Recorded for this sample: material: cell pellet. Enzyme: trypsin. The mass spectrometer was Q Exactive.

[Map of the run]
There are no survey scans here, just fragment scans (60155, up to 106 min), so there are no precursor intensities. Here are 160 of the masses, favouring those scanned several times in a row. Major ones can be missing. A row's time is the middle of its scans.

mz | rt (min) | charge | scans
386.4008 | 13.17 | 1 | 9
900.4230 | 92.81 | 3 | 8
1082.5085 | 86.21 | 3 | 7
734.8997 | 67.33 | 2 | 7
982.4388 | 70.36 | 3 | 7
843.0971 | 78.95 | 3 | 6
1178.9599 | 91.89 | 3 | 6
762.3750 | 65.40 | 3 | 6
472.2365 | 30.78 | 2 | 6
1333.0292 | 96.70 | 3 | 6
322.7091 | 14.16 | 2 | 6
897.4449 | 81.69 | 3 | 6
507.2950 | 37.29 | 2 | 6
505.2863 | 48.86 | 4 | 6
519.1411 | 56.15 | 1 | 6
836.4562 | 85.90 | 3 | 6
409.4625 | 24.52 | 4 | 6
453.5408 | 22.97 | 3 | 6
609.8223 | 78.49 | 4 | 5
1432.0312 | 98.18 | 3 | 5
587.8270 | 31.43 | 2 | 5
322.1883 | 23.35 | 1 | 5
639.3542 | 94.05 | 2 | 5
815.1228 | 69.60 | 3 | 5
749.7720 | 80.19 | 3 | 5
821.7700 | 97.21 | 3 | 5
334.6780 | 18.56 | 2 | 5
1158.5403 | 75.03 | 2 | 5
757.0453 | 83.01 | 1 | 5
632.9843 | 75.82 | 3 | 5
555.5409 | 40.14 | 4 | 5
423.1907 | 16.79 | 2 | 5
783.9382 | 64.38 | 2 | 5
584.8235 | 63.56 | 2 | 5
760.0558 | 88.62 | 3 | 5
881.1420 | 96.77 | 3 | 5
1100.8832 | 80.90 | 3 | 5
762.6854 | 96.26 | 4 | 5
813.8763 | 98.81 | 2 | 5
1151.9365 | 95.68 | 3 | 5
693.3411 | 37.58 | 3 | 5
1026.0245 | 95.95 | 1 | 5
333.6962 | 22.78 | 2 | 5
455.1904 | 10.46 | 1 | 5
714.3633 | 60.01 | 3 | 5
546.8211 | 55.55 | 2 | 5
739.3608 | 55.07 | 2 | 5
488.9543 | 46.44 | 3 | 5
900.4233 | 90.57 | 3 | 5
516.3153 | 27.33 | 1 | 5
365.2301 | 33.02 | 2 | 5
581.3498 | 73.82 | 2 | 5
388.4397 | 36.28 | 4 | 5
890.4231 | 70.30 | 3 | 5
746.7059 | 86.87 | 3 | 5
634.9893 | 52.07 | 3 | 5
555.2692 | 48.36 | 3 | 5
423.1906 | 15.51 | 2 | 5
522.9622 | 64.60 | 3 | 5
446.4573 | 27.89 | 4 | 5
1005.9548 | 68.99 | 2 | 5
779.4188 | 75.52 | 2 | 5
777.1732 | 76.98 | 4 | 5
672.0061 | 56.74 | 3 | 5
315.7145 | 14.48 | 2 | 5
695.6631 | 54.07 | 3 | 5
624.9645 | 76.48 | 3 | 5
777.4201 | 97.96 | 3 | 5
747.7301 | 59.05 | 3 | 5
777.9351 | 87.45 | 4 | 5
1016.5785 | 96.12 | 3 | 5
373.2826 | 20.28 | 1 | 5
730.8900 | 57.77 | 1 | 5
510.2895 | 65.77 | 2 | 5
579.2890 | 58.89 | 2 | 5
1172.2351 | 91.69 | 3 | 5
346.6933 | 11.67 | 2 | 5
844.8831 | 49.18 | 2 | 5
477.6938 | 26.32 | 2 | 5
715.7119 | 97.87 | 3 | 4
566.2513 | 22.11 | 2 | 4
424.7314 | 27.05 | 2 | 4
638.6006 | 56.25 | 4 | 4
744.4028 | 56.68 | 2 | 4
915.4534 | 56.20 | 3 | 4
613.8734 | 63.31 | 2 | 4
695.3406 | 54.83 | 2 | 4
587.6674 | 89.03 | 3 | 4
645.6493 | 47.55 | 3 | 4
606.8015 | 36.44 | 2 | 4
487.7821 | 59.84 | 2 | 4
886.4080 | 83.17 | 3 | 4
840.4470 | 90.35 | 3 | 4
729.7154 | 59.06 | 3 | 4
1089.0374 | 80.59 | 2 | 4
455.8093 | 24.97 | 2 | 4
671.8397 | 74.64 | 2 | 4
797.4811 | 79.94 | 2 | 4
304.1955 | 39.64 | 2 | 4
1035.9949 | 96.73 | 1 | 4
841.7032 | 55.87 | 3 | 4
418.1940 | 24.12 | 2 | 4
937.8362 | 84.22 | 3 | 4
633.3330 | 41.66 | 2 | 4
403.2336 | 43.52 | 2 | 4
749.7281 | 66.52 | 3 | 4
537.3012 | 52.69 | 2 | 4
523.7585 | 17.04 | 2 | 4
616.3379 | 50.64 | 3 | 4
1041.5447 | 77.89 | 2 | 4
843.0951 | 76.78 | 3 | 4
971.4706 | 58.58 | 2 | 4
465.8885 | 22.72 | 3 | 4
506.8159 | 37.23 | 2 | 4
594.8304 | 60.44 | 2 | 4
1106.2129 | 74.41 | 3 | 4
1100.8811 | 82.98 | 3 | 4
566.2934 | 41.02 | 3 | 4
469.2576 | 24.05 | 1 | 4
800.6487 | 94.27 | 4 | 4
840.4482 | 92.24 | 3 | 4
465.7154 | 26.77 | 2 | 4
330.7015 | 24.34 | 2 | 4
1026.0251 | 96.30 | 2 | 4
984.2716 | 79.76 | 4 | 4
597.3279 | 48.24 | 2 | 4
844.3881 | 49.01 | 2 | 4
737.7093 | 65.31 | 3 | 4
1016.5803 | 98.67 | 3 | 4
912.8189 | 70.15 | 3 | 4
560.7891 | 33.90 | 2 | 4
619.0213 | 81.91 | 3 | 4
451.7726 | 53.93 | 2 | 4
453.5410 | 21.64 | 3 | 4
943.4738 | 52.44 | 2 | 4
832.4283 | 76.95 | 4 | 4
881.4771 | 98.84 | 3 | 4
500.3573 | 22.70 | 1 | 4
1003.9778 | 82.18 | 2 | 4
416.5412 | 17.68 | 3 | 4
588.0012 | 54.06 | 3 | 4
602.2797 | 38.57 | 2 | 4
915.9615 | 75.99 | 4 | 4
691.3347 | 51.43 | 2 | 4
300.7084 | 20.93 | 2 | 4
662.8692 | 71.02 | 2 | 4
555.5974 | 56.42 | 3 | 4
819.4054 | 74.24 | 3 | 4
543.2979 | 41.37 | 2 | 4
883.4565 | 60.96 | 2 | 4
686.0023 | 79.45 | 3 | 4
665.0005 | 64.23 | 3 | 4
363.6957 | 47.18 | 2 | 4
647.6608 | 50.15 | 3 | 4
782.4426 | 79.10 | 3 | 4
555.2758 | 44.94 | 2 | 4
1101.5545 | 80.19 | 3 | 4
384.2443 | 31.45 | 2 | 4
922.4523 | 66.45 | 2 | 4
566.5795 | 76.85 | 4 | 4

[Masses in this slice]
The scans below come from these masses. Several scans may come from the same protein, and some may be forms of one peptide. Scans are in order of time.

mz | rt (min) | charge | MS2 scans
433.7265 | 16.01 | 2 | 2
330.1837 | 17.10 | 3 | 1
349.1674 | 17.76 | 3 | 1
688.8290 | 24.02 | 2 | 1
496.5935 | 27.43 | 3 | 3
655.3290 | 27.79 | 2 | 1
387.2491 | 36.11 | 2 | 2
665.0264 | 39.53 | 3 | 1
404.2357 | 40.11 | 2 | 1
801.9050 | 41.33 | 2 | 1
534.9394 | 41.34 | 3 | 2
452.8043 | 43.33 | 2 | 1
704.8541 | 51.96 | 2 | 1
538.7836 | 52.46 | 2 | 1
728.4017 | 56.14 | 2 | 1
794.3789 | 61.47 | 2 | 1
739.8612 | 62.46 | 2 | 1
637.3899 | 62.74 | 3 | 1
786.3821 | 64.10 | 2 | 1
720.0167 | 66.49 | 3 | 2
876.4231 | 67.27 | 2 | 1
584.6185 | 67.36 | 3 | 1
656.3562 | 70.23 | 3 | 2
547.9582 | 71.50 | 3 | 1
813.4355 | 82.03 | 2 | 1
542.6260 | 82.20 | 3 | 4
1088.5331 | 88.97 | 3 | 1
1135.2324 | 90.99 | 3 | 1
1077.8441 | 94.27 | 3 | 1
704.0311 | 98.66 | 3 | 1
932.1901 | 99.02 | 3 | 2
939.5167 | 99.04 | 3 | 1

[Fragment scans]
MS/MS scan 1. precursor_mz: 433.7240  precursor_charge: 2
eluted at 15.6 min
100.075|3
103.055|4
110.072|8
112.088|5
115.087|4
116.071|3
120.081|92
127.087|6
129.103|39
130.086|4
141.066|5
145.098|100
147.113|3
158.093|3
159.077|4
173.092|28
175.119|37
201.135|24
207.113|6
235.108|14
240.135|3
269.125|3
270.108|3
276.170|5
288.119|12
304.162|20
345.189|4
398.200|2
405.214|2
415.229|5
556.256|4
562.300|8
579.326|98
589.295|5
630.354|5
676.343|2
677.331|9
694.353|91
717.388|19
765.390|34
Identified fragments:
| m/z | ion |
|---|---|
| 175.119 | y1 |
| 304.162 | y2 |
| 579.326 | y4 |
| 694.353 | y5 |
| 765.390 | y6 |
| 173.092 | b2 |
| 288.119 | b3 |
| 158.093 | y1-NH3 |
| 415.229 | y3-NH3 |
| 562.300 | y4-NH3 |
| 676.343 | y5-H2O |
| 677.331 | y5-NH3 |
| 270.108 | b3-H2O |
| 145.098 | a2 |
| 276.170 | internal-FK |
| 405.214 | internal-FKE |
| 112.088 | imm. R-NH3 |
| 120.081 | imm. F |
ID: TADFKER
Estimated probability: 99%
Also possible: n/a
From: Protein translocase subunit SecA (secA, A0AAE6M922, Treponema phagedenis)

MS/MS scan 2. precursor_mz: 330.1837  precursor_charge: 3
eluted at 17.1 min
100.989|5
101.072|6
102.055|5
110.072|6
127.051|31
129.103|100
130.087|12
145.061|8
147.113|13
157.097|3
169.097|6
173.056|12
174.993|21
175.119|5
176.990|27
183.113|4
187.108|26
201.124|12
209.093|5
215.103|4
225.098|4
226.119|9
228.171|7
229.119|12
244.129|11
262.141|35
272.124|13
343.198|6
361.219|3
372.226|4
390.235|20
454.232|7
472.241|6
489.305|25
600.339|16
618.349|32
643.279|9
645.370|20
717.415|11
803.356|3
Identified fragments:
| m/z | ion |
|---|---|
| 147.113 | y1 |
| 262.141 | y2 |
| 390.235 | y3 |
| 489.305 | y4 |
| 618.349 | y5 |
| 717.415 | y6 |
| 157.097 | b2 |
| 272.124 | b3 |
| 130.087 | y1-NH3 |
| 372.226 | y3-H2O |
| 187.108 | y3-NH3++ |
| 600.339 | y5-H2O |
| 129.103 | a2 |
| 244.129 | a3 |
| 145.061 | internal-GD-CO |
| 173.056 | internal-GD |
| 201.124 | internal-VE-CO |
| 215.103 | internal-DV |
| 228.171 | internal-VK |
| 229.119 | internal-VE |
| 343.198 | internal-VKD |
| 472.241 | internal-EVKD |
| 102.055 | imm. E |
ID: VGDVEVKDK
Estimated probability: 99%
Also possible: n/a
From: Tryptophan--tRNA ligase (trpS, A0A0B7GX31, Treponema phagedenis)

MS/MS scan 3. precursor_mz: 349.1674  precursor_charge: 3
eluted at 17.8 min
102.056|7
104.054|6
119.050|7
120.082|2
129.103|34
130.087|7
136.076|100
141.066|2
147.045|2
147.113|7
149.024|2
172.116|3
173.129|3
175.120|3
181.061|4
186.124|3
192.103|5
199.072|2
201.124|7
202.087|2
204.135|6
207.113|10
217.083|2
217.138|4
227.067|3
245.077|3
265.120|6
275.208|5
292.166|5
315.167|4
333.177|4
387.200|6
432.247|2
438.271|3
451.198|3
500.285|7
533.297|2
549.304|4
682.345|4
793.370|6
Identified fragments:
| m/z | ion |
|---|---|
| 147.113 | y1 |
| 275.208 | y2 |
| 438.271 | y3 |
| 682.345 | y5 |
| 129.103 | y1-H2O |
| 130.087 | y1-NH3 |
| 549.304 | y4-H2O |
| 793.370 | y6-H2O |
| 207.113 | a2 |
| 217.083 | internal-ED-CO |
| 227.067 | internal-ED-H2O |
| 245.077 | internal-ED |
| 292.166 | internal-YK |
| 102.056 | imm. E |
| 136.076 | imm. Y |
ID: AYEDEYKK
Estimated probability: 99%
Also possible: n/a
From: Protein translocase subunit SecA (secA, A0AAE6M922, Treponema phagedenis)

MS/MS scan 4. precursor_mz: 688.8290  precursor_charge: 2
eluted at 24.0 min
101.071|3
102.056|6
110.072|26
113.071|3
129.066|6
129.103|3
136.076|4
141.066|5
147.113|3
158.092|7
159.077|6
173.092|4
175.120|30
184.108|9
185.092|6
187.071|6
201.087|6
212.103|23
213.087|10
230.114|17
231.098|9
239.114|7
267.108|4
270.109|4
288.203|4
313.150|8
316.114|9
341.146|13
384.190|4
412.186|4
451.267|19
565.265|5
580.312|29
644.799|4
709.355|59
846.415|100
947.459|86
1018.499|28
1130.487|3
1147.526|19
Identified fragments:
| m/z | ion |
|---|---|
| 175.120 | y1 |
| 288.203 | y2 |
| 451.267 | y3 |
| 580.312 | y4 |
| 709.355 | y5 |
| 846.415 | y6 |
| 947.459 | y7 |
| 1018.499 | y8 |
| 129.066 | b2 |
| 230.114 | b3 |
| 158.092 | y1-NH3 |
| 565.265 | y9-H2O++ |
| 644.799 | y11-NH3++ |
| 212.103 | b3-H2O |
| 341.146 | b4-H2O |
| 412.186 | b5-H2O |
| 101.071 | a2 |
| 141.066 | internal-GT-H2O |
| 159.077 | internal-GT |
| 173.092 | internal-AT |
| 201.087 | internal-EA |
| 213.087 | internal-TE-H2O |
| 231.098 | internal-TE |
| 239.114 | internal-TH |
| 267.108 | internal-HE |
| 102.056 | imm. E |
| 110.072 | imm. H |
| 136.076 | imm. Y |
ID: AGTEATHEEYLR
Estimated probability: 99%
Also possible: n/a
From: Protein translocase subunit SecA (secA, A0AAE6M922, Treponema phagedenis)

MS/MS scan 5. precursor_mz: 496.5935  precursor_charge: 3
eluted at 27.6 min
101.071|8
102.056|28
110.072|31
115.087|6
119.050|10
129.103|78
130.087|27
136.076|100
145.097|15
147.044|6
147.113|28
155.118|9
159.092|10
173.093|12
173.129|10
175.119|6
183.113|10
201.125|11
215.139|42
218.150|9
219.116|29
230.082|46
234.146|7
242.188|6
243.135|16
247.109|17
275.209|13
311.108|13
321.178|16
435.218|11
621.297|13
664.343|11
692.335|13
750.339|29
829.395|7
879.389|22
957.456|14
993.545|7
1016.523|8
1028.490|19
Identified fragments:
| m/z | ion |
|---|---|
| 147.113 | y1 |
| 218.150 | y2 |
| 692.335 | b6 |
| 829.395 | b7 |
| 957.456 | b8 |
| 1028.490 | b9 |
| 129.103 | y1-H2O |
| 130.087 | y1-NH3 |
| 201.125 | y2-NH3 |
| 664.343 | a6 |
| 101.071 | imm. Q |
| 102.056 | imm. E |
| 110.072 | imm. H |
| 136.076 | imm. Y |
ID: RYSDGLHQAIEAK
Estimated probability: 99%
Also possible: n/a
From: Protein translocase subunit SecA (secA, A0AAE6M922, Treponema phagedenis)

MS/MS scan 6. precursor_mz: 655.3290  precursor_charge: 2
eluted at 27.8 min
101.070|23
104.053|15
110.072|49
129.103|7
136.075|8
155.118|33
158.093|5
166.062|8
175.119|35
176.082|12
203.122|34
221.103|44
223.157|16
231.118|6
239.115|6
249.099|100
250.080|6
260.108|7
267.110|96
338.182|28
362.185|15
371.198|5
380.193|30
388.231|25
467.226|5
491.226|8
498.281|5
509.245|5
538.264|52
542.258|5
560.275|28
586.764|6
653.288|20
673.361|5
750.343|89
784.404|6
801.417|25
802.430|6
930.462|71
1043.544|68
Identified fragments:
| m/z | ion |
|---|---|
| 175.119 | y1 |
| 388.231 | y3 |
| 560.275 | y5 |
| 673.361 | y6 |
| 801.417 | y7 |
| 930.462 | y8 |
| 1043.544 | y9 |
| 267.110 | b2 |
| 380.193 | b3 |
| 158.093 | y1-NH3 |
| 371.198 | y3-NH3 |
| 784.404 | y7-NH3 |
| 249.099 | b2-H2O |
| 362.185 | b3-H2O |
| 491.226 | b4-H2O |
| 239.115 | a2 |
| 101.070 | imm. Q |
| 110.072 | imm. H |
ID: EHIEQIGDNVR
Estimated probability: 99%
Also possible: n/a
From: Tryptophan--tRNA ligase (trpS, A0A0B7GX31, Treponema phagedenis)
Apparently also in the isolation window: VMQSDPDAEYR (2+, m/z 655.79): b2 231.118, y2 338.182, y3 467.226, y4 538.264, y5 653.288, y6 750.343

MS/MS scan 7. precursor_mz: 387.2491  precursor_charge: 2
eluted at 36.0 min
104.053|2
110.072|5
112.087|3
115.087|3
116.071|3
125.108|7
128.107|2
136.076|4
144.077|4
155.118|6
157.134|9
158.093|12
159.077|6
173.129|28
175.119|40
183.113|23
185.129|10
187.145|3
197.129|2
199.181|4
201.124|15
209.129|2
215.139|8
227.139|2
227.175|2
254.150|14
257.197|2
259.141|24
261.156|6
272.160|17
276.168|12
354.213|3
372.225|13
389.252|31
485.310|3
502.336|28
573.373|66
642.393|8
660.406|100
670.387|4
Identified fragments:
| m/z | ion |
|---|---|
| 175.119 | y1 |
| 276.168 | y2 |
| 389.252 | y3 |
| 502.336 | y4 |
| 573.373 | y5 |
| 660.406 | y6 |
| 201.124 | b2 |
| 272.160 | b3 |
| 158.093 | y1-NH3 |
| 259.141 | y2-NH3 |
| 372.225 | y3-NH3 |
| 485.310 | y4-NH3 |
| 642.393 | y6-H2O |
| 183.113 | b2-H2O |
| 254.150 | b3-H2O |
| 173.129 | a2 |
| 157.134 | internal-AL-CO |
| 159.077 | internal-SA |
| 185.129 | internal-AL |
| 187.145 | internal-LT-CO |
| 197.129 | internal-LT-H2O |
| 199.181 | internal-LL-CO |
| 215.139 | internal-LT |
| 227.175 | internal-LL |
| 112.087 | imm. R-NH3 |
ID: LSALLTR
Estimated probability: 99%
Also possible: n/a
From: Protein translocase subunit SecA (secA, A0AAE6M922, Treponema phagedenis)

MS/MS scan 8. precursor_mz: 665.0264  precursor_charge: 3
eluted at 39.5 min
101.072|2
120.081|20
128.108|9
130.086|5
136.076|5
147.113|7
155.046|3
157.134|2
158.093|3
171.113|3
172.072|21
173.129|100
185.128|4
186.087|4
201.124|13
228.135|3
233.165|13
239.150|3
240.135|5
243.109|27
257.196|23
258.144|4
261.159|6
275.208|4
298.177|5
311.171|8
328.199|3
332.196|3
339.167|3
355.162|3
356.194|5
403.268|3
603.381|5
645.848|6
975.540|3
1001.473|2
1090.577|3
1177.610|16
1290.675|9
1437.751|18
Identified fragments:
| m/z | ion |
|---|---|
| 147.113 | y1 |
| 275.208 | y2 |
| 403.268 | y3 |
| 603.381 | y5 |
| 975.540 | y8 |
| 1090.577 | y9 |
| 1177.610 | y10 |
| 1290.675 | y11 |
| 645.848 | y11++ |
| 1437.751 | y12 |
| 201.124 | b2 |
| 258.144 | b3 |
| 130.086 | y1-NH3 |
| 257.196 | y2-H2O |
| 240.135 | b3-H2O |
| 355.162 | b4-NH3 |
| 173.129 | a2 |
| 157.134 | internal-AI-CO |
| 158.093 | internal-NA-CO |
| 171.113 | internal-IG |
| 172.072 | internal-GN |
| 185.128 | internal-AI |
| 186.087 | internal-NA |
| 228.135 | internal-VQ |
| 233.165 | internal-IF-CO |
| 243.109 | internal-GNA |
| 261.159 | internal-IF |
| 332.196 | internal-AIF |
| 356.194 | internal-IGNA |
| 101.072 | imm. Q |
| 120.081 | imm. F |
ID: SIGNAIFLSDDEKTVQKK
Estimated probability: 99%
Also possible: n/a
From: Tryptophan--tRNA ligase (trpS, A0A0B7GX31, Treponema phagedenis)

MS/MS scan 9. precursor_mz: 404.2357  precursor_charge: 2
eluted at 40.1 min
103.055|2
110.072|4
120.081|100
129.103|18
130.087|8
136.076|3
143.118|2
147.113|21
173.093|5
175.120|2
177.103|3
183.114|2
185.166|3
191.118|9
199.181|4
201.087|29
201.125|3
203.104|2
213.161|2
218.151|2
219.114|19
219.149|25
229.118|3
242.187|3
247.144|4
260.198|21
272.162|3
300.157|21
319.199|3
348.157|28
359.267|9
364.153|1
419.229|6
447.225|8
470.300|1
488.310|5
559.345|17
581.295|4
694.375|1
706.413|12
Identified fragments:
| m/z | ion |
|---|---|
| 147.113 | y1 |
| 218.151 | y2 |
| 319.199 | y3 |
| 581.295 | y5 |
| 694.375 | y6 |
| 129.103 | y1-H2O |
| 130.087 | y1-NH3 |
| 201.125 | y2-NH3 |
| 199.181 | a2 |
| 364.153 | internal-FDT |
| 120.081 | imm. F |
ID: LIFDTAK
Estimated probability: 98%
Also possible: n/a
From: HD domain protein (FUT82_09355, A0A0B7GXJ2, Treponema phagedenis)
Apparently also in the isolation window: VFAEVLK (2+, m/z 403.25): b2 247.144, y2 260.198, y3 359.267, b4 447.225, y4 488.310, y5 559.345, y6 706.413

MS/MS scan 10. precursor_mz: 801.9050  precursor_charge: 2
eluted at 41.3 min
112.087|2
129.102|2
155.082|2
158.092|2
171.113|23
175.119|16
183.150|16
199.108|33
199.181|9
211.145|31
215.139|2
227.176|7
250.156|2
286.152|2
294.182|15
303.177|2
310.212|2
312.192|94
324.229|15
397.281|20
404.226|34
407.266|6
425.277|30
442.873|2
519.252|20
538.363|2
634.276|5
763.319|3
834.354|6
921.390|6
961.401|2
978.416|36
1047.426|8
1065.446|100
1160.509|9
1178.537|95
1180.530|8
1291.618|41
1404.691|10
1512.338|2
Identified fragments:
| m/z | ion |
|---|---|
| 175.119 | y1 |
| 303.177 | y2 |
| 404.226 | y3 |
| 519.252 | y4 |
| 634.276 | y5 |
| 763.319 | y6 |
| 834.354 | y7 |
| 921.390 | y8 |
| 978.416 | y9 |
| 1065.446 | y10 |
| 1178.537 | y11 |
| 1291.618 | y12 |
| 1404.691 | y13 |
| 199.108 | b2 |
| 312.192 | b3 |
| 425.277 | b4 |
| 538.363 | b5 |
| 158.092 | y1-NH3 |
| 286.152 | y2-NH3 |
| 961.401 | y9-NH3 |
| 1047.426 | y10-H2O |
| 1160.509 | y11-H2O |
| 294.182 | b3-H2O |
| 407.266 | b4-H2O |
| 171.113 | a2 |
| 397.281 | a4 |
| 183.150 | internal-PL-CO |
| 199.181 | internal-LI-CO |
| 211.145 | internal-PL |
| 227.176 | internal-LI |
| 324.229 | internal-PLI |
| 112.087 | imm. R-NH3 |
ID: TPLIISGSAEDDTQR
Estimated probability: 99%
Also possible: n/a
From: Protein translocase subunit SecA (secA, A0AAE6M922, Treponema phagedenis)

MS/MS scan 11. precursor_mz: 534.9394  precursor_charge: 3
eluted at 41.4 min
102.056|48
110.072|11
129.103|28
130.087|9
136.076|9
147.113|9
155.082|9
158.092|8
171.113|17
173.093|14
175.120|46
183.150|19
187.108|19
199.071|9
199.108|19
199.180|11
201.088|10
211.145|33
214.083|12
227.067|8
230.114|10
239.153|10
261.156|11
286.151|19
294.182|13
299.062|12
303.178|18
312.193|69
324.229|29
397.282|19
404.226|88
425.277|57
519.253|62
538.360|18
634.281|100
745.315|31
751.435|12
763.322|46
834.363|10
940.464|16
Same neutral mass as scan 10, at another charge and at about the same time. Shared peaks include scan 10's b5, y1, y2, y3, y4, y5, y6 and y7.
Identified fragments:
| m/z | ion |
|---|---|
| 175.120 | y1 |
| 303.178 | y2 |
| 404.226 | y3 |
| 519.253 | y4 |
| 634.281 | y5 |
| 763.322 | y6 |
| 834.363 | y7 |
| 199.108 | b2 |
| 312.193 | b3 |
| 425.277 | b4 |
| 538.360 | b5 |
| 158.092 | y1-NH3 |
| 286.151 | y2-NH3 |
| 745.315 | y6-H2O |
| 294.182 | b3-H2O |
| 751.435 | b8-H2O |
| 171.113 | a2 |
| 397.282 | a4 |
| 173.093 | internal-AE-CO |
| 183.150 | internal-PL-CO |
| 201.088 | internal-AE |
| 211.145 | internal-PL |
| 230.114 | internal-TQ |
| 324.229 | internal-PLI |
| 102.056 | imm. E |
ID: TPLIISGSAEDDTQR
Estimated probability: 99%
Also possible: n/a
From: Protein translocase subunit SecA (secA, A0AAE6M922, Treponema phagedenis)

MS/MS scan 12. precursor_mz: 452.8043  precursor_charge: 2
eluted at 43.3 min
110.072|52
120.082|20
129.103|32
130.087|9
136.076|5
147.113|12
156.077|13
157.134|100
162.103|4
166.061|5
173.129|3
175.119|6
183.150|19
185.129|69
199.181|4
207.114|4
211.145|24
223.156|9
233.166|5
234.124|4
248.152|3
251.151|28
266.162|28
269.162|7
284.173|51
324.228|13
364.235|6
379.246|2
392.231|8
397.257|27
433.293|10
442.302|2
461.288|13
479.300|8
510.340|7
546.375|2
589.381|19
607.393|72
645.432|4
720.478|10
Identified fragments:
| m/z | ion |
|---|---|
| 147.113 | y1 |
| 284.173 | y2 |
| 397.257 | y3 |
| 510.340 | y4 |
| 607.393 | y5 |
| 720.478 | y6 |
| 185.129 | b2 |
| 129.103 | y1-H2O |
| 130.087 | y1-NH3 |
| 266.162 | y2-H2O |
| 379.246 | y3-H2O |
| 157.134 | a2 |
| 183.150 | internal-LP-CO |
| 211.145 | internal-LP |
| 223.156 | internal-LH-CO |
| 251.151 | internal-LH |
| 324.228 | internal-LLP |
| 364.235 | internal-ILH |
| 461.288 | internal-PILH |
| 110.072 | imm. H |
ID: ALLPILHK
Estimated probability: 98%
Also possible: n/a
From: Protein translocase subunit SecA (secA, A0AAE6M922, Treponema phagedenis)

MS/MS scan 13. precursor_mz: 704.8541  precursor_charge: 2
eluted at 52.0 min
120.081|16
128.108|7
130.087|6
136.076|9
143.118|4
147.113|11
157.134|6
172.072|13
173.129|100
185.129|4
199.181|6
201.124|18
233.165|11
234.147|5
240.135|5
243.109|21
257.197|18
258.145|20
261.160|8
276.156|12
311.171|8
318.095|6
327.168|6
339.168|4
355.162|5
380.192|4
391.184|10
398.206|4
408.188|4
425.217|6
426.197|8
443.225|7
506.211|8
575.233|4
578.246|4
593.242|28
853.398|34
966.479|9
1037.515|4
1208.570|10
Relative to scan 8, the neutral mass is about 584.36 Da lighter. Shared peaks include scan 8's b2, b3 and y1. Moved by the same mass: scan 8's y8 to 391.184 (y3 here), y9 to 506.211 (y4 here), y10 to 593.242 (y5 here), y12 to 853.398 (y7 here).
Identified fragments:
| m/z | ion |
|---|---|
| 147.113 | y1 |
| 276.156 | y2 |
| 391.184 | y3 |
| 506.211 | y4 |
| 593.242 | y5 |
| 853.398 | y7 |
| 966.479 | y8 |
| 1037.515 | y9 |
| 201.124 | b2 |
| 258.145 | b3 |
| 443.225 | b5 |
| 130.087 | y1-NH3 |
| 575.233 | y5-H2O |
| 240.135 | b3-H2O |
| 355.162 | b4-NH3 |
| 425.217 | b5-H2O |
| 426.197 | b5-NH3 |
| 173.129 | a2 |
| 157.134 | internal-AI-CO |
| 172.072 | internal-GN |
| 185.129 | internal-AI |
| 233.165 | internal-IF-CO |
| 243.109 | internal-GNA |
| 261.160 | internal-IF |
| 318.095 | internal-SDD |
| 120.081 | imm. F |
ID: SIGNAIFLSDDEK
Estimated probability: 99%
Also possible: n/a
From: Tryptophan--tRNA ligase (trpS, A0A0B7GX31, Treponema phagedenis)

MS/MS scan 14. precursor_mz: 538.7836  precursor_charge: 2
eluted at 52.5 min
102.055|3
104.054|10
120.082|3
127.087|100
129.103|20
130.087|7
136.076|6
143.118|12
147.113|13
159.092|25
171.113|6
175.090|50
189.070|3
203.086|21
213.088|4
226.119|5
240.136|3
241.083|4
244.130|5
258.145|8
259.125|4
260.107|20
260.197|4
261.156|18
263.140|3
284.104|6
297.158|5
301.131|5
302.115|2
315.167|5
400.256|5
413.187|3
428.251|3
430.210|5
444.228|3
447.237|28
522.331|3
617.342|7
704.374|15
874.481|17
Identified fragments:
| m/z | ion |
|---|---|
| 147.113 | y1 |
| 261.156 | y2 |
| 447.237 | y3 |
| 617.342 | y5 |
| 704.374 | y6 |
| 874.481 | y8 |
| 203.086 | b2 |
| 260.107 | b3 |
| 129.103 | y1-H2O |
| 130.087 | y1-NH3 |
| 244.130 | y2-NH3 |
| 430.210 | y3-NH3 |
| 175.090 | a2 |
| 143.118 | internal-GL-CO |
| 171.113 | internal-GL |
| 189.070 | internal-MG |
| 240.136 | internal-GLS-H2O |
| 258.145 | internal-GLS |
| 301.131 | internal-WN |
| 315.167 | internal-GLSG |
| 444.228 | internal-SGIW |
| 104.054 | imm. M |
| 159.092 | imm. W |
ID: AMGLSGIWNK
Estimated probability: 99%
Also possible: n/a
From: Tryptophan--tRNA ligase (trpS, A0A0B7GX31, Treponema phagedenis)

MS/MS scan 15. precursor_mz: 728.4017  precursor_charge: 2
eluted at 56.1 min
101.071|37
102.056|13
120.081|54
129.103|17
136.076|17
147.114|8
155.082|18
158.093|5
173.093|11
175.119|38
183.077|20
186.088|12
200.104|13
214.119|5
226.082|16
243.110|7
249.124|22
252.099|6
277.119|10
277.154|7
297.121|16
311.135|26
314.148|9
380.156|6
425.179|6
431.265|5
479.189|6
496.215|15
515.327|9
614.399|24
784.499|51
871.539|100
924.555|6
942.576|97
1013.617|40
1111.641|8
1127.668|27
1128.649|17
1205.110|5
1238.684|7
Identified fragments:
| m/z | ion |
|---|---|
| 175.119 | y1 |
| 515.327 | y4 |
| 614.399 | y5 |
| 784.499 | y7 |
| 871.539 | y8 |
| 942.576 | y9 |
| 1013.617 | y10 |
| 1127.668 | y11 |
| 158.093 | y1-NH3 |
| 924.555 | y9-H2O |
| 1238.684 | y12-NH3 |
| 183.077 | b2-H2O |
| 311.135 | b3-H2O |
| 425.179 | b4-H2O |
| 496.215 | b5-H2O |
| 102.056 | a1 |
| 173.093 | a2 |
| 186.088 | internal-NA |
| 200.104 | internal-AQ |
| 214.119 | internal-VN |
| 243.110 | internal-QN |
| 314.148 | internal-AQN |
| 101.071 | imm. Q |
ID: EAQNAASGIVNLIR
Estimated probability: 99%
Also possible: n/a
From: HD domain protein (FUT82_09355, A0A0B7GXJ2, Treponema phagedenis)

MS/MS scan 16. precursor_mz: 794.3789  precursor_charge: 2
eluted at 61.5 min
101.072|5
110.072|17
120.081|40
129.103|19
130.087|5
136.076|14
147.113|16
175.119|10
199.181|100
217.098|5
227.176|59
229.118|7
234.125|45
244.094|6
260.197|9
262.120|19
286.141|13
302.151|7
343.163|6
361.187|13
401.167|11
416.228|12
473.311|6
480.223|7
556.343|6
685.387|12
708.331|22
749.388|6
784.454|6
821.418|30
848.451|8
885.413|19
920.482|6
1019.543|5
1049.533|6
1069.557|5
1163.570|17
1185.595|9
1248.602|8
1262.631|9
Identified fragments:
| m/z | ion |
|---|---|
| 175.119 | y1 |
| 480.223 | y4 |
| 885.413 | y7 |
| 262.120 | b2 |
| 361.187 | b3 |
| 416.228 | y4-CH4SO |
| 708.331 | y6-CH4SO |
| 821.418 | y7-CH4SO |
| 920.482 | y8-CH4SO |
| 1163.570 | y10-CH4SO |
| 1262.631 | y11-CH4SO |
| 1248.602 | b11-H2O |
| 234.125 | a2 |
| 343.163 | internal-VDQ |
| 101.072 | imm. Q |
| 120.081 | imm. F |
| 136.076 | imm. Y |
ID: NFVDQVIYEGTM(+15.99)R
Estimated probability: 90%
Also possible: n/a
From: Tryptophan--tRNA ligase (trpS, A0A0B7GX31, Treponema phagedenis)

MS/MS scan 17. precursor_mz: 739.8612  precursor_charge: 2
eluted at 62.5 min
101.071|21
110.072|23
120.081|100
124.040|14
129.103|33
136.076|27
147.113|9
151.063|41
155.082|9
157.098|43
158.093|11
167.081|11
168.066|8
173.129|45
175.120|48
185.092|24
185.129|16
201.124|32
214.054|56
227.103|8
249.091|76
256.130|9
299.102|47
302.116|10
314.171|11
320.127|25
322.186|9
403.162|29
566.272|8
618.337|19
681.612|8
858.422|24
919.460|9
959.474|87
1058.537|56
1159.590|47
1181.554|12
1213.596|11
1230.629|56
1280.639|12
Identified fragments:
| m/z | ion |
|---|---|
| 175.120 | y1 |
| 322.186 | y2 |
| 858.422 | y6 |
| 959.474 | y7 |
| 1058.537 | y8 |
| 1159.590 | y9 |
| 1230.629 | y10 |
| 249.091 | b2 |
| 320.127 | b3 |
| 158.093 | y1-NH3 |
| 566.272 | y4-NH3 |
| 1213.596 | y10-NH3 |
| 185.092 | b2-CH4SO |
| 256.130 | b3-CH4SO |
| 302.116 | b3-H2O |
| 403.162 | b4-H2O |
| 173.129 | internal-TV-CO |
| 201.124 | internal-TV |
| 101.071 | imm. Q |
| 120.081 | imm. F |
ID: TM(+15.99)ATVTFQNFFR
Estimated probability: 99%
Also possible: n/a
From: Protein translocase subunit SecA (secA, A0AAE6M922, Treponema phagedenis)

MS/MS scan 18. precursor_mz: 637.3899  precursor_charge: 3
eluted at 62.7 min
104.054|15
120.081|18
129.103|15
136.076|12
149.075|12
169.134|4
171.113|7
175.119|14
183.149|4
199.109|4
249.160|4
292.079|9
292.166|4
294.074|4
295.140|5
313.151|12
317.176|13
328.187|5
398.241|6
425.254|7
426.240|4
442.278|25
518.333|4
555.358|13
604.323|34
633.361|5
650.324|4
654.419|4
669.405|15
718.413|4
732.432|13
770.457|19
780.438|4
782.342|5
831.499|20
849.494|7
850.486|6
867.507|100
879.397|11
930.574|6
Identified fragments:
| m/z | ion |
|---|---|
| 175.119 | y1 |
| 442.278 | y4 |
| 555.358 | y5 |
| 669.405 | y6 |
| 770.457 | y7 |
| 867.507 | y8 |
| 518.333 | b4 |
| 633.361 | b5 |
| 732.432 | b6 |
| 831.499 | b7 |
| 930.574 | b8 |
| 425.254 | y4-NH3 |
| 849.494 | y8-H2O |
| 850.486 | y8-NH3 |
| 249.160 | a2 |
| 171.113 | internal-VA |
| 199.109 | internal-PT |
| 292.166 | internal-YK |
| 295.140 | internal-PTN-H2O |
| 313.151 | internal-PTN |
| 328.187 | internal-LDV |
| 136.076 | imm. Y |
ID: IYKLDVVVIPTNLPVAR
Estimated probability: 99%
Also possible: n/a
From: Protein translocase subunit SecA (secA, A0AAE6M922, Treponema phagedenis)

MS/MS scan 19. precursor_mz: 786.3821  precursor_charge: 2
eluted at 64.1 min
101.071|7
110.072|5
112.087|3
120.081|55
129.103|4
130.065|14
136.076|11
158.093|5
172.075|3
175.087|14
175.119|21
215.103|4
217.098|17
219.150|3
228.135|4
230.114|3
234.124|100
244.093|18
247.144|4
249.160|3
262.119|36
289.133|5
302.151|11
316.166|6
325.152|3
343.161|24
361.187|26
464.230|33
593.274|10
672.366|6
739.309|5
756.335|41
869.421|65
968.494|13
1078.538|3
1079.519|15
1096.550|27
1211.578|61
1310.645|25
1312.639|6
Against scan 16, the neutral mass is about 15.99 Da lighter. Shared peaks include that scan's b2, b3 and y1. Moved by the same mass: that scan's y4 to 464.230, y7 to 869.421.
Identified fragments:
| m/z | ion |
|---|---|
| 175.119 | y1 |
| 464.230 | y4 |
| 593.274 | y5 |
| 756.335 | y6 |
| 869.421 | y7 |
| 968.494 | y8 |
| 1096.550 | y9 |
| 1211.578 | y10 |
| 1310.645 | y11 |
| 262.119 | b2 |
| 361.187 | b3 |
| 158.093 | y1-NH3 |
| 289.133 | y2-NH3 |
| 739.309 | y6-NH3 |
| 1078.538 | y9-H2O |
| 1079.519 | y9-NH3 |
| 234.124 | a2 |
| 215.103 | internal-VD |
| 219.150 | internal-FV-CO |
| 228.135 | internal-QV |
| 244.093 | internal-DQ |
| 247.144 | internal-FV |
| 343.161 | internal-VDQ |
| 101.071 | imm. Q |
| 112.087 | imm. R-NH3 |
| 120.081 | imm. F |
| 136.076 | imm. Y |
ID: NFVDQVIYEGTMR
Estimated probability: 99%
Also possible: n/a
From: Tryptophan--tRNA ligase (trpS, A0A0B7GX31, Treponema phagedenis)

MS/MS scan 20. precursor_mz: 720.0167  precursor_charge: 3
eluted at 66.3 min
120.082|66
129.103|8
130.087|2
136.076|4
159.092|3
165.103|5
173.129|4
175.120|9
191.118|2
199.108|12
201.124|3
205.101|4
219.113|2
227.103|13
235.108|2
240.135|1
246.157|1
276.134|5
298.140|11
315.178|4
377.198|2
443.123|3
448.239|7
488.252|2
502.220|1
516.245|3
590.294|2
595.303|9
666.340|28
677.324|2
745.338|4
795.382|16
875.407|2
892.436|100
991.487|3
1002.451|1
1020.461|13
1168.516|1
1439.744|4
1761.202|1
Identified fragments:
| m/z | ion |
|---|---|
| 175.120 | y1 |
| 246.157 | y2 |
| 377.198 | y3 |
| 448.239 | y4 |
| 595.303 | y5 |
| 666.340 | y6 |
| 795.382 | y7 |
| 892.436 | y8 |
| 276.134 | b2 |
| 590.294 | b5 |
| 677.324 | b6 |
| 1020.461 | b9 |
| 875.407 | y8-NH3 |
| 1002.451 | b9-H2O |
| 502.220 | b9-NH3++ |
| 173.129 | internal-SL-CO |
| 191.118 | internal-AF-CO |
| 199.108 | internal-PE-CO |
| 201.124 | internal-SL |
| 219.113 | internal-AF |
| 227.103 | internal-PE |
| 298.140 | internal-PEA |
| 516.245 | internal-PEAFA |
| 120.082 | imm. F |
ID: FQKGESLDDFVPEAFAMAR
Estimated probability: 99%
Also possible: n/a
From: Protein translocase subunit SecA (secA, A0AAE6M922, Treponema phagedenis)

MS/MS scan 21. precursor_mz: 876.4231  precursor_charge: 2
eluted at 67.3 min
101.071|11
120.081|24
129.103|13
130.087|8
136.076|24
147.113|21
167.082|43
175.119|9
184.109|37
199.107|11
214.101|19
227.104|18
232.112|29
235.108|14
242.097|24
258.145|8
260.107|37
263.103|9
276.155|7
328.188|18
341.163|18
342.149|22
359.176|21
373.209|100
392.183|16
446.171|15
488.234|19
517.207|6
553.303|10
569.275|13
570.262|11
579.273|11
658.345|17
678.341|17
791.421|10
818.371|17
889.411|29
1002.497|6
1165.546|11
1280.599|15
Identified fragments:
| m/z | ion |
|---|---|
| 147.113 | y1 |
| 276.155 | y2 |
| 373.209 | y3 |
| 488.234 | y4 |
| 658.345 | y6 |
| 818.371 | y7 |
| 889.411 | y8 |
| 1002.497 | y9 |
| 1165.546 | y10 |
| 1280.599 | y11 |
| 260.107 | b2 |
| 359.176 | b3 |
| 129.103 | y1-H2O |
| 130.087 | y1-NH3 |
| 258.145 | y2-H2O |
| 242.097 | b2-H2O |
| 341.163 | b3-H2O |
| 342.149 | b3-NH3 |
| 569.275 | b5-H2O |
| 570.262 | b5-NH3 |
| 101.071 | a1 |
| 232.112 | a2 |
| 199.107 | internal-PE-CO |
| 227.104 | internal-PE |
| 328.188 | internal-VLD |
| 392.183 | internal-LDY |
| 446.171 | internal-C(+57.02)GID |
| 136.076 | imm. Y |
ID: QMVLDYLAC(+57.02)GIDPEK
Estimated probability: 99%
Also possible: n/a
From: Tryptophan--tRNA ligase (trpS, A0A0B7GX31, Treponema phagedenis)

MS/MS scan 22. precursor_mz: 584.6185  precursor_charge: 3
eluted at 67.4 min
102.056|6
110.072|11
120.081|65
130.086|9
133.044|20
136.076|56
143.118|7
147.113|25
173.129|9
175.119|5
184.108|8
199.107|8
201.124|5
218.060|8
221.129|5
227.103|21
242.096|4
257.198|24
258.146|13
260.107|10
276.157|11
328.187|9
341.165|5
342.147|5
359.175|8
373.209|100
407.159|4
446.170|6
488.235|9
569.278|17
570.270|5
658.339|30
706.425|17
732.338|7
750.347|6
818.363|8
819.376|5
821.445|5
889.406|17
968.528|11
Same neutral mass as scan 21, at another charge and at about the same time. The peaks in common include scan 21's b3, y1, y2, y3, y4, y6, y7 and y8.
Identified fragments:
| m/z | ion |
|---|---|
| 147.113 | y1 |
| 276.157 | y2 |
| 373.209 | y3 |
| 488.235 | y4 |
| 658.339 | y6 |
| 818.363 | y7 |
| 889.406 | y8 |
| 260.107 | b2 |
| 359.175 | b3 |
| 750.347 | b6 |
| 130.086 | y1-NH3 |
| 258.146 | y2-H2O |
| 242.096 | b2-H2O |
| 341.165 | b3-H2O |
| 342.147 | b3-NH3 |
| 569.278 | b5-H2O |
| 570.270 | b5-NH3 |
| 732.338 | b6-H2O |
| 199.107 | internal-PE-CO |
| 218.060 | internal-C(+57.02)G |
| 227.103 | internal-PE |
| 328.187 | internal-VLD |
| 446.170 | internal-C(+57.02)GID |
| 102.056 | imm. E |
| 133.044 | imm. C(cam) |
| 136.076 | imm. Y |
ID: QMVLDYLAC(+57.02)GIDPEK
Estimated probability: 99%
Also possible: n/a
From: Tryptophan--tRNA ligase (trpS, A0A0B7GX31, Treponema phagedenis)

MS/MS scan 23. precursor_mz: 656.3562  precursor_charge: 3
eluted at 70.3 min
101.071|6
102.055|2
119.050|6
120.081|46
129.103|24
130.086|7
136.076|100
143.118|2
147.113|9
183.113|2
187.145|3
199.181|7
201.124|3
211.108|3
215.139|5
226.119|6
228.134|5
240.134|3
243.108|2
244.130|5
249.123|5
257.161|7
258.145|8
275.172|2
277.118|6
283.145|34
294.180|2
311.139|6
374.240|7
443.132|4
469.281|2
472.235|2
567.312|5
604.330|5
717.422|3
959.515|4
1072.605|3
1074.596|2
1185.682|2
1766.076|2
Identified fragments:
| m/z | ion |
|---|---|
| 147.113 | y1 |
| 275.172 | y2 |
| 374.240 | y3 |
| 604.330 | y5 |
| 717.422 | y6 |
| 959.515 | y8 |
| 1072.605 | y9 |
| 1185.682 | y10 |
| 311.139 | b2 |
| 129.103 | y1-H2O |
| 130.086 | y1-NH3 |
| 257.161 | y2-H2O |
| 258.145 | y2-NH3 |
| 283.145 | a2 |
| 187.145 | internal-LT-CO |
| 215.139 | internal-LT |
| 228.134 | internal-IN |
| 243.108 | internal-NQ |
| 244.130 | internal-DK |
| 249.123 | internal-FE-CO |
| 277.118 | internal-FE |
| 469.281 | internal-LINQ |
| 101.071 | imm. Q |
| 102.055 | imm. E |
| 120.081 | imm. F |
| 136.076 | imm. Y |
ID: YFEVDKLINQLTEVQK
Estimated probability: 99%
Also possible: n/a
From: Protein translocase subunit SecA (secA, A0AAE6M922, Treponema phagedenis)

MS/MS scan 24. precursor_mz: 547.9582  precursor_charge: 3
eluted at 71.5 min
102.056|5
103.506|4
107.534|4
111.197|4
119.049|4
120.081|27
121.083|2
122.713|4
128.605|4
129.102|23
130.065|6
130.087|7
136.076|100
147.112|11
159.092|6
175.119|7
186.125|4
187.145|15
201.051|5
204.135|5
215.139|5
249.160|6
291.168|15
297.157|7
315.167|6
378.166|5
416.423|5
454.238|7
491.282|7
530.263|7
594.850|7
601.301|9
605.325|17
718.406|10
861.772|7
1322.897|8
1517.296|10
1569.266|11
Identified fragments:
| m/z | ion |
|---|---|
| 147.112 | y1 |
| 204.135 | y2 |
| 291.168 | y3 |
| 491.282 | y5 |
| 605.325 | y6 |
| 718.406 | y7 |
| 215.139 | b2 |
| 129.102 | y1-H2O |
| 130.087 | y1-NH3 |
| 186.125 | y2-H2O |
| 530.263 | b5-H2O |
| 601.301 | b6-H2O |
| 187.145 | a2 |
| 297.157 | internal-LNS-H2O |
| 315.167 | internal-LNS |
| 136.076 | imm. Y |
ID: TLM(+15.99)SVAAAYLNSLSGK
Estimated probability: 90%
Also possible: n/a
From: Protein translocase subunit SecA (secA, A0AAE6M922, Treponema phagedenis)

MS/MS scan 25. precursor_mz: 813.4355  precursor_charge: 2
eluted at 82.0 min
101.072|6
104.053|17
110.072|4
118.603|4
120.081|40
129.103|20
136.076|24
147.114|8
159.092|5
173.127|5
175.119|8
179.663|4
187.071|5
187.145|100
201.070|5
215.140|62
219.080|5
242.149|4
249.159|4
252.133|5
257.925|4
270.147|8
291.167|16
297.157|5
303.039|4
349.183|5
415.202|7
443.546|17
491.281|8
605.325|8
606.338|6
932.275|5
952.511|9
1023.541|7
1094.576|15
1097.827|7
Compared with scan 24, this peptide measures about 16.00 Da lighter. Shared peaks include scan 24's b2, y1, y3, y5 and y6.
Identified fragments:
| m/z | ion |
|---|---|
| 147.114 | y1 |
| 291.167 | y3 |
| 491.281 | y5 |
| 605.325 | y6 |
| 952.511 | y9 |
| 1023.541 | y10 |
| 1094.576 | y11 |
| 215.140 | b2 |
| 129.103 | y1-H2O |
| 415.202 | b4-H2O |
| 187.145 | a2 |
| 201.070 | internal-MS-H2O |
| 219.080 | internal-MS |
| 242.149 | internal-VAA |
| 104.053 | imm. M |
| 136.076 | imm. Y |
ID: TLMSVAAAYLNSLSGK
Estimated probability: 99%
Also possible: n/a
From: Protein translocase subunit SecA (secA, A0AAE6M922, Treponema phagedenis)

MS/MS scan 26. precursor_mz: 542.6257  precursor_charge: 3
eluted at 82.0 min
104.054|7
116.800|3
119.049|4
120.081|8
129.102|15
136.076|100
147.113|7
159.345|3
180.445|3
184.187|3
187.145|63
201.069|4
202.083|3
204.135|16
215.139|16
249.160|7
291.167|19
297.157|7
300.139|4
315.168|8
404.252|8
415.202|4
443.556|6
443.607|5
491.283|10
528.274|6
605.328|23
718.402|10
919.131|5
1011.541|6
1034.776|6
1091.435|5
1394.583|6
Same neutral mass as scan 25, at another charge and at about the same time. Shared peaks include that scan's b2, y1, y3, y5 and y6.
Identified fragments:
| m/z | ion |
|---|---|
| 147.113 | y1 |
| 204.135 | y2 |
| 291.167 | y3 |
| 404.252 | y4 |
| 491.283 | y5 |
| 605.328 | y6 |
| 215.139 | b2 |
| 129.102 | y1-H2O |
| 415.202 | b4-H2O |
| 187.145 | a2 |
| 202.083 | internal-NS |
| 297.157 | internal-LNS-H2O |
| 315.168 | internal-LNS |
| 104.054 | imm. M |
| 136.076 | imm. Y |
ID: TLMSVAAAYLNSLSGK
Estimated probability: 99%
Also possible: n/a
From: Protein translocase subunit SecA (secA, A0AAE6M922, Treponema phagedenis)

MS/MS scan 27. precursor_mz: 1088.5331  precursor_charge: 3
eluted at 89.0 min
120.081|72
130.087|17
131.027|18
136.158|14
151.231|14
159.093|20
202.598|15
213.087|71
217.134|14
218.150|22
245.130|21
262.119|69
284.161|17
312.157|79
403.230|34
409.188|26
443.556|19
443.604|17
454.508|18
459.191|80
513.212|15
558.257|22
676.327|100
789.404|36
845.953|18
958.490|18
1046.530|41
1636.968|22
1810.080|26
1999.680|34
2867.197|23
Identified fragments:
| m/z | ion |
|---|---|
| 218.150 | y2 |
| 403.230 | y4 |
| 676.327 | y7 |
| 789.404 | y8 |
| 262.119 | b2 |
| 409.188 | b3 |
| 130.087 | y1-NH3 |
| 213.087 | internal-PD |
| 217.134 | internal-FP-CO |
| 245.130 | internal-FP |
| 312.157 | internal-PDV |
| 120.081 | imm. F |
ID: FNFLYGDVFPIPDVMVSEM(+15.99)GSLIGTDGQAK
Estimated probability: 40%
Also possible: FNFLYGDVFPIPDVM(+15.99)VSEMGSLIGTDGQAK, 20%
From: Tryptophan--tRNA ligase (trpS, A0A0B7GX31, Treponema phagedenis), if the peptide is right

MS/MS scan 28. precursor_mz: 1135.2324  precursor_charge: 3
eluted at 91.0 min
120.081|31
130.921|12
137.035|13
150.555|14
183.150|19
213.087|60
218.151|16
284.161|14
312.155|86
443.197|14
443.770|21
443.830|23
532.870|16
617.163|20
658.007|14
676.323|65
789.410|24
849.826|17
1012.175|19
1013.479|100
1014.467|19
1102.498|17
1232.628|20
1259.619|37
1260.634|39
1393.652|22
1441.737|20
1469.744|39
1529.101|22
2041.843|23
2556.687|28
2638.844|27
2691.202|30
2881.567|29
Identified fragments:
| m/z | ion |
|---|---|
| 218.151 | y2 |
| 676.323 | y7 |
| 789.410 | y8 |
| 1393.652 | y14 |
| 1013.479 | b8 |
| 1259.619 | b10 |
| 1469.744 | b12 |
| 312.155 | internal-PDV |
| 443.197 | internal-PDVM |
| 120.081 | imm. F |
| 1260.634 | b10 isotope |
ID: RFNFLYGDVFPIPDVMVSEMGSLIGTDGQAK
Estimated probability: 60%
Also possible: n/a
From: Tryptophan--tRNA ligase (trpS, A0A0B7GX31, Treponema phagedenis), if the peptide is right

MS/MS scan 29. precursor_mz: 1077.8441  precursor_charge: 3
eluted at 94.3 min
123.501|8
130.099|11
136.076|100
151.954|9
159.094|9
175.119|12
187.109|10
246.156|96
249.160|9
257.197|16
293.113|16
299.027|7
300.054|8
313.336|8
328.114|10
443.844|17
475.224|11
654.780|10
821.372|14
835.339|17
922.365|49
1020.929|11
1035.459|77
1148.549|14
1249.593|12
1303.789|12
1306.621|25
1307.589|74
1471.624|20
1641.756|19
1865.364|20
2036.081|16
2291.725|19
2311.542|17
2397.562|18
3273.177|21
Identified fragments:
| m/z | ion |
|---|---|
| 175.119 | y1 |
| 246.156 | y2 |
| 475.224 | y4 |
| 835.339 | y7 |
| 922.365 | y8 |
| 1035.459 | y9 |
| 1148.549 | y10 |
| 1249.593 | y11 |
| 1306.621 | y12 |
| 1307.589 | b10 |
| 328.114 | b3-H2O |
| 187.109 | internal-VS |
| 293.113 | internal-YE |
| 136.076 | imm. Y |
| 159.094 | imm. W |
ID: DTEWMRPVYEYLGVSVGTILSNMDNDAR
Estimated probability: 90%
Also possible: n/a
From: Protein translocase subunit SecA (secA, A0AAE6M922, Treponema phagedenis)

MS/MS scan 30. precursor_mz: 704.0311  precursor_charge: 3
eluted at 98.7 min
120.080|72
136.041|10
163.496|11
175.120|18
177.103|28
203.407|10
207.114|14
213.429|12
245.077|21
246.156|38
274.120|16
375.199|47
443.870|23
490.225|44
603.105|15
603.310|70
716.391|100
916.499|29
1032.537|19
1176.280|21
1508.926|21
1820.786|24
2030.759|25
Identified fragments:
| m/z | ion |
|---|---|
| 175.120 | y1 |
| 246.156 | y2 |
| 375.199 | y3 |
| 490.225 | y4 |
| 603.310 | y5 |
| 716.391 | y6 |
| 274.120 | b3-H2O |
| 177.103 | a2 |
| 245.077 | internal-DE |
| 120.080 | imm. F |
ID: GFSFAIVDEIDSILIDEAR
Estimated probability: 90%
Also possible: n/a
From: Protein translocase subunit SecA (secA, A0AAE6M922, Treponema phagedenis)

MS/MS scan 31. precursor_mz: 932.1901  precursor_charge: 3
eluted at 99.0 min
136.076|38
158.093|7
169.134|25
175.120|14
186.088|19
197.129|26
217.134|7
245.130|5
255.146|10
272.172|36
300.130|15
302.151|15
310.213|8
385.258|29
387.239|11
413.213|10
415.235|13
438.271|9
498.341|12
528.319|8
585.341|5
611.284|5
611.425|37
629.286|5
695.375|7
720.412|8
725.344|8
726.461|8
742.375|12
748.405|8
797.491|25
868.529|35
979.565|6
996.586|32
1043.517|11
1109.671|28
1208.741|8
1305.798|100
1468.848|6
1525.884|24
Identified fragments:
| m/z | ion |
|---|---|
| 175.120 | y1 |
| 272.172 | y2 |
| 385.258 | y3 |
| 498.341 | y4 |
| 611.425 | y5 |
| 797.491 | y7 |
| 868.529 | y8 |
| 996.586 | y9 |
| 1109.671 | y10 |
| 1208.741 | y11 |
| 1305.798 | y12 |
| 1468.848 | y13 |
| 1525.884 | y14 |
| 186.088 | b2 |
| 300.130 | b3 |
| 413.213 | b4 |
| 629.286 | b6 |
| 742.375 | b7 |
| 1043.517 | b10 |
| 255.146 | y2-NH3 |
| 979.565 | y9-NH3 |
| 611.284 | b6-H2O |
| 725.344 | b7-NH3 |
| 158.093 | a2 |
| 169.134 | internal-PV-CO |
| 197.129 | internal-PV |
| 217.134 | internal-PF-CO |
| 245.130 | internal-PF |
| 302.151 | internal-PFG |
| 310.213 | internal-PVL |
| 415.235 | internal-LPFG |
| 438.271 | internal-PVLQ |
| 528.319 | internal-PFGLL |
| 585.341 | internal-PFGLLG |
| 136.076 | imm. Y |
ID: NANLSELPFGLLGYPVLQAADILLPR
Estimated probability: 99%
Also possible: n/a
From: Tryptophan--tRNA ligase (trpS, A0A0B7GX31, Treponema phagedenis)

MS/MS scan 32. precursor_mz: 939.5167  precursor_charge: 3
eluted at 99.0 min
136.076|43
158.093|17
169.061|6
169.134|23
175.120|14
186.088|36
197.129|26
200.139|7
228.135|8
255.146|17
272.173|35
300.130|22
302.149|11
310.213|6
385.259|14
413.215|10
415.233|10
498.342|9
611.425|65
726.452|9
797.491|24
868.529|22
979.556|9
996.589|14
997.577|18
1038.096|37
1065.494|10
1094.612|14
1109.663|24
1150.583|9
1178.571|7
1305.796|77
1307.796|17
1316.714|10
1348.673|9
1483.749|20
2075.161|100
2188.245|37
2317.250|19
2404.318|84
Identified fragments: -
ID: unknown

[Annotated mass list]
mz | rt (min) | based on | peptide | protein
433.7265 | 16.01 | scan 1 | TADFKER | secA
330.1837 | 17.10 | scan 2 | VGDVEVKDK | trpS
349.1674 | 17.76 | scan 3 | AYEDEYKK | secA
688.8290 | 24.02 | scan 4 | AGTEATHEEYLR | secA
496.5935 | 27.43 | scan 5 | RYSDGLHQAIEAK | secA
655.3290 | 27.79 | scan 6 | EHIEQIGDNVR | trpS
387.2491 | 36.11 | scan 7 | LSALLTR | secA
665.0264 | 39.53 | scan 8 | SIGNAIFLSDDEKTVQKK | trpS
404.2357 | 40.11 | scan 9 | LIFDTAK | HD domain protein (A0A0B7GXJ2)
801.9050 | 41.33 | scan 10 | TPLIISGSAEDDTQR | secA
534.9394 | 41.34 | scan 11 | TPLIISGSAEDDTQR | secA
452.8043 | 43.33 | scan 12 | ALLPILHK | secA
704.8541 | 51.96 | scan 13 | SIGNAIFLSDDEK | trpS
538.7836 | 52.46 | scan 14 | AMGLSGIWNK | trpS
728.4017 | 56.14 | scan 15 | EAQNAASGIVNLIR | HD domain protein (A0A0B7GXJ2)
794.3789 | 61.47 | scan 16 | NFVDQVIYEGTM(+15.99)R | trpS
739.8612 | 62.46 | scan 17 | TM(+15.99)ATVTFQNFFR | secA
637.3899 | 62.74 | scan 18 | IYKLDVVVIPTNLPVAR | secA
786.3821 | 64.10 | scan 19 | NFVDQVIYEGTMR | trpS
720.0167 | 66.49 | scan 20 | FQKGESLDDFVPEAFAMAR | secA
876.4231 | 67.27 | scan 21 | QMVLDYLAC(+57.02)GIDPEK | trpS
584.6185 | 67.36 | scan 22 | QMVLDYLAC(+57.02)GIDPEK | trpS
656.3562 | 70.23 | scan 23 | YFEVDKLINQLTEVQK | secA
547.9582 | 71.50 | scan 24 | TLM(+15.99)SVAAAYLNSLSGK | secA
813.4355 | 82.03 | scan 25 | TLMSVAAAYLNSLSGK | secA
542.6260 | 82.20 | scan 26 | TLMSVAAAYLNSLSGK | secA
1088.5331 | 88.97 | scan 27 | FNFLYGDVFPIPDVMVSEM(+15.99)GSLIGTDGQAK (only a guess) | trpS, if the peptide is right
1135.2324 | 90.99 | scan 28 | RFNFLYGDVFPIPDVMVSEMGSLIGTDGQAK (uncertain) | trpS, if the peptide is right
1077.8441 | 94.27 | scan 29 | DTEWMRPVYEYLGVSVGTILSNMDNDAR | secA
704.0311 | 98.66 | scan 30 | GFSFAIVDEIDSILIDEAR | secA
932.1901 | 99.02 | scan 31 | NANLSELPFGLLGYPVLQAADILLPR | trpS
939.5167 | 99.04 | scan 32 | unknown | -

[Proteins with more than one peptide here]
- Scans 1, 3, 4, 5, 7, 10, 11, 12, 17, 18, 20, 23, 24, 25, 26, 29 and 30: 14 peptides of Protein translocase subunit SecA (secA, A0AAE6M922, Treponema phagedenis). These scans cover residues 21-28, 48-73, 110-125, 140-167, 203-252, 355-367, 378-389, 411-427, 472-478 and 534-553 of its 916 residues.
- Scans 2, 6, 8, 13, 14, 16, 19, 21, 22 and 31: 8 peptides of Tryptophan--tRNA ligase (trpS, A0A0B7GX31, Treponema phagedenis). These scans cover residues 54-79, 119-144, 201-218, 268-276, 300-312 and 327-336 of its 344 residues. Scans 27 and 28 may belong here too.
- Scans 9 and 15: 2 peptides of HD domain protein (FUT82_09355, A0A0B7GXJ2, Treponema phagedenis). These scans cover residues 125-131 and 289-302 of its 395 residues.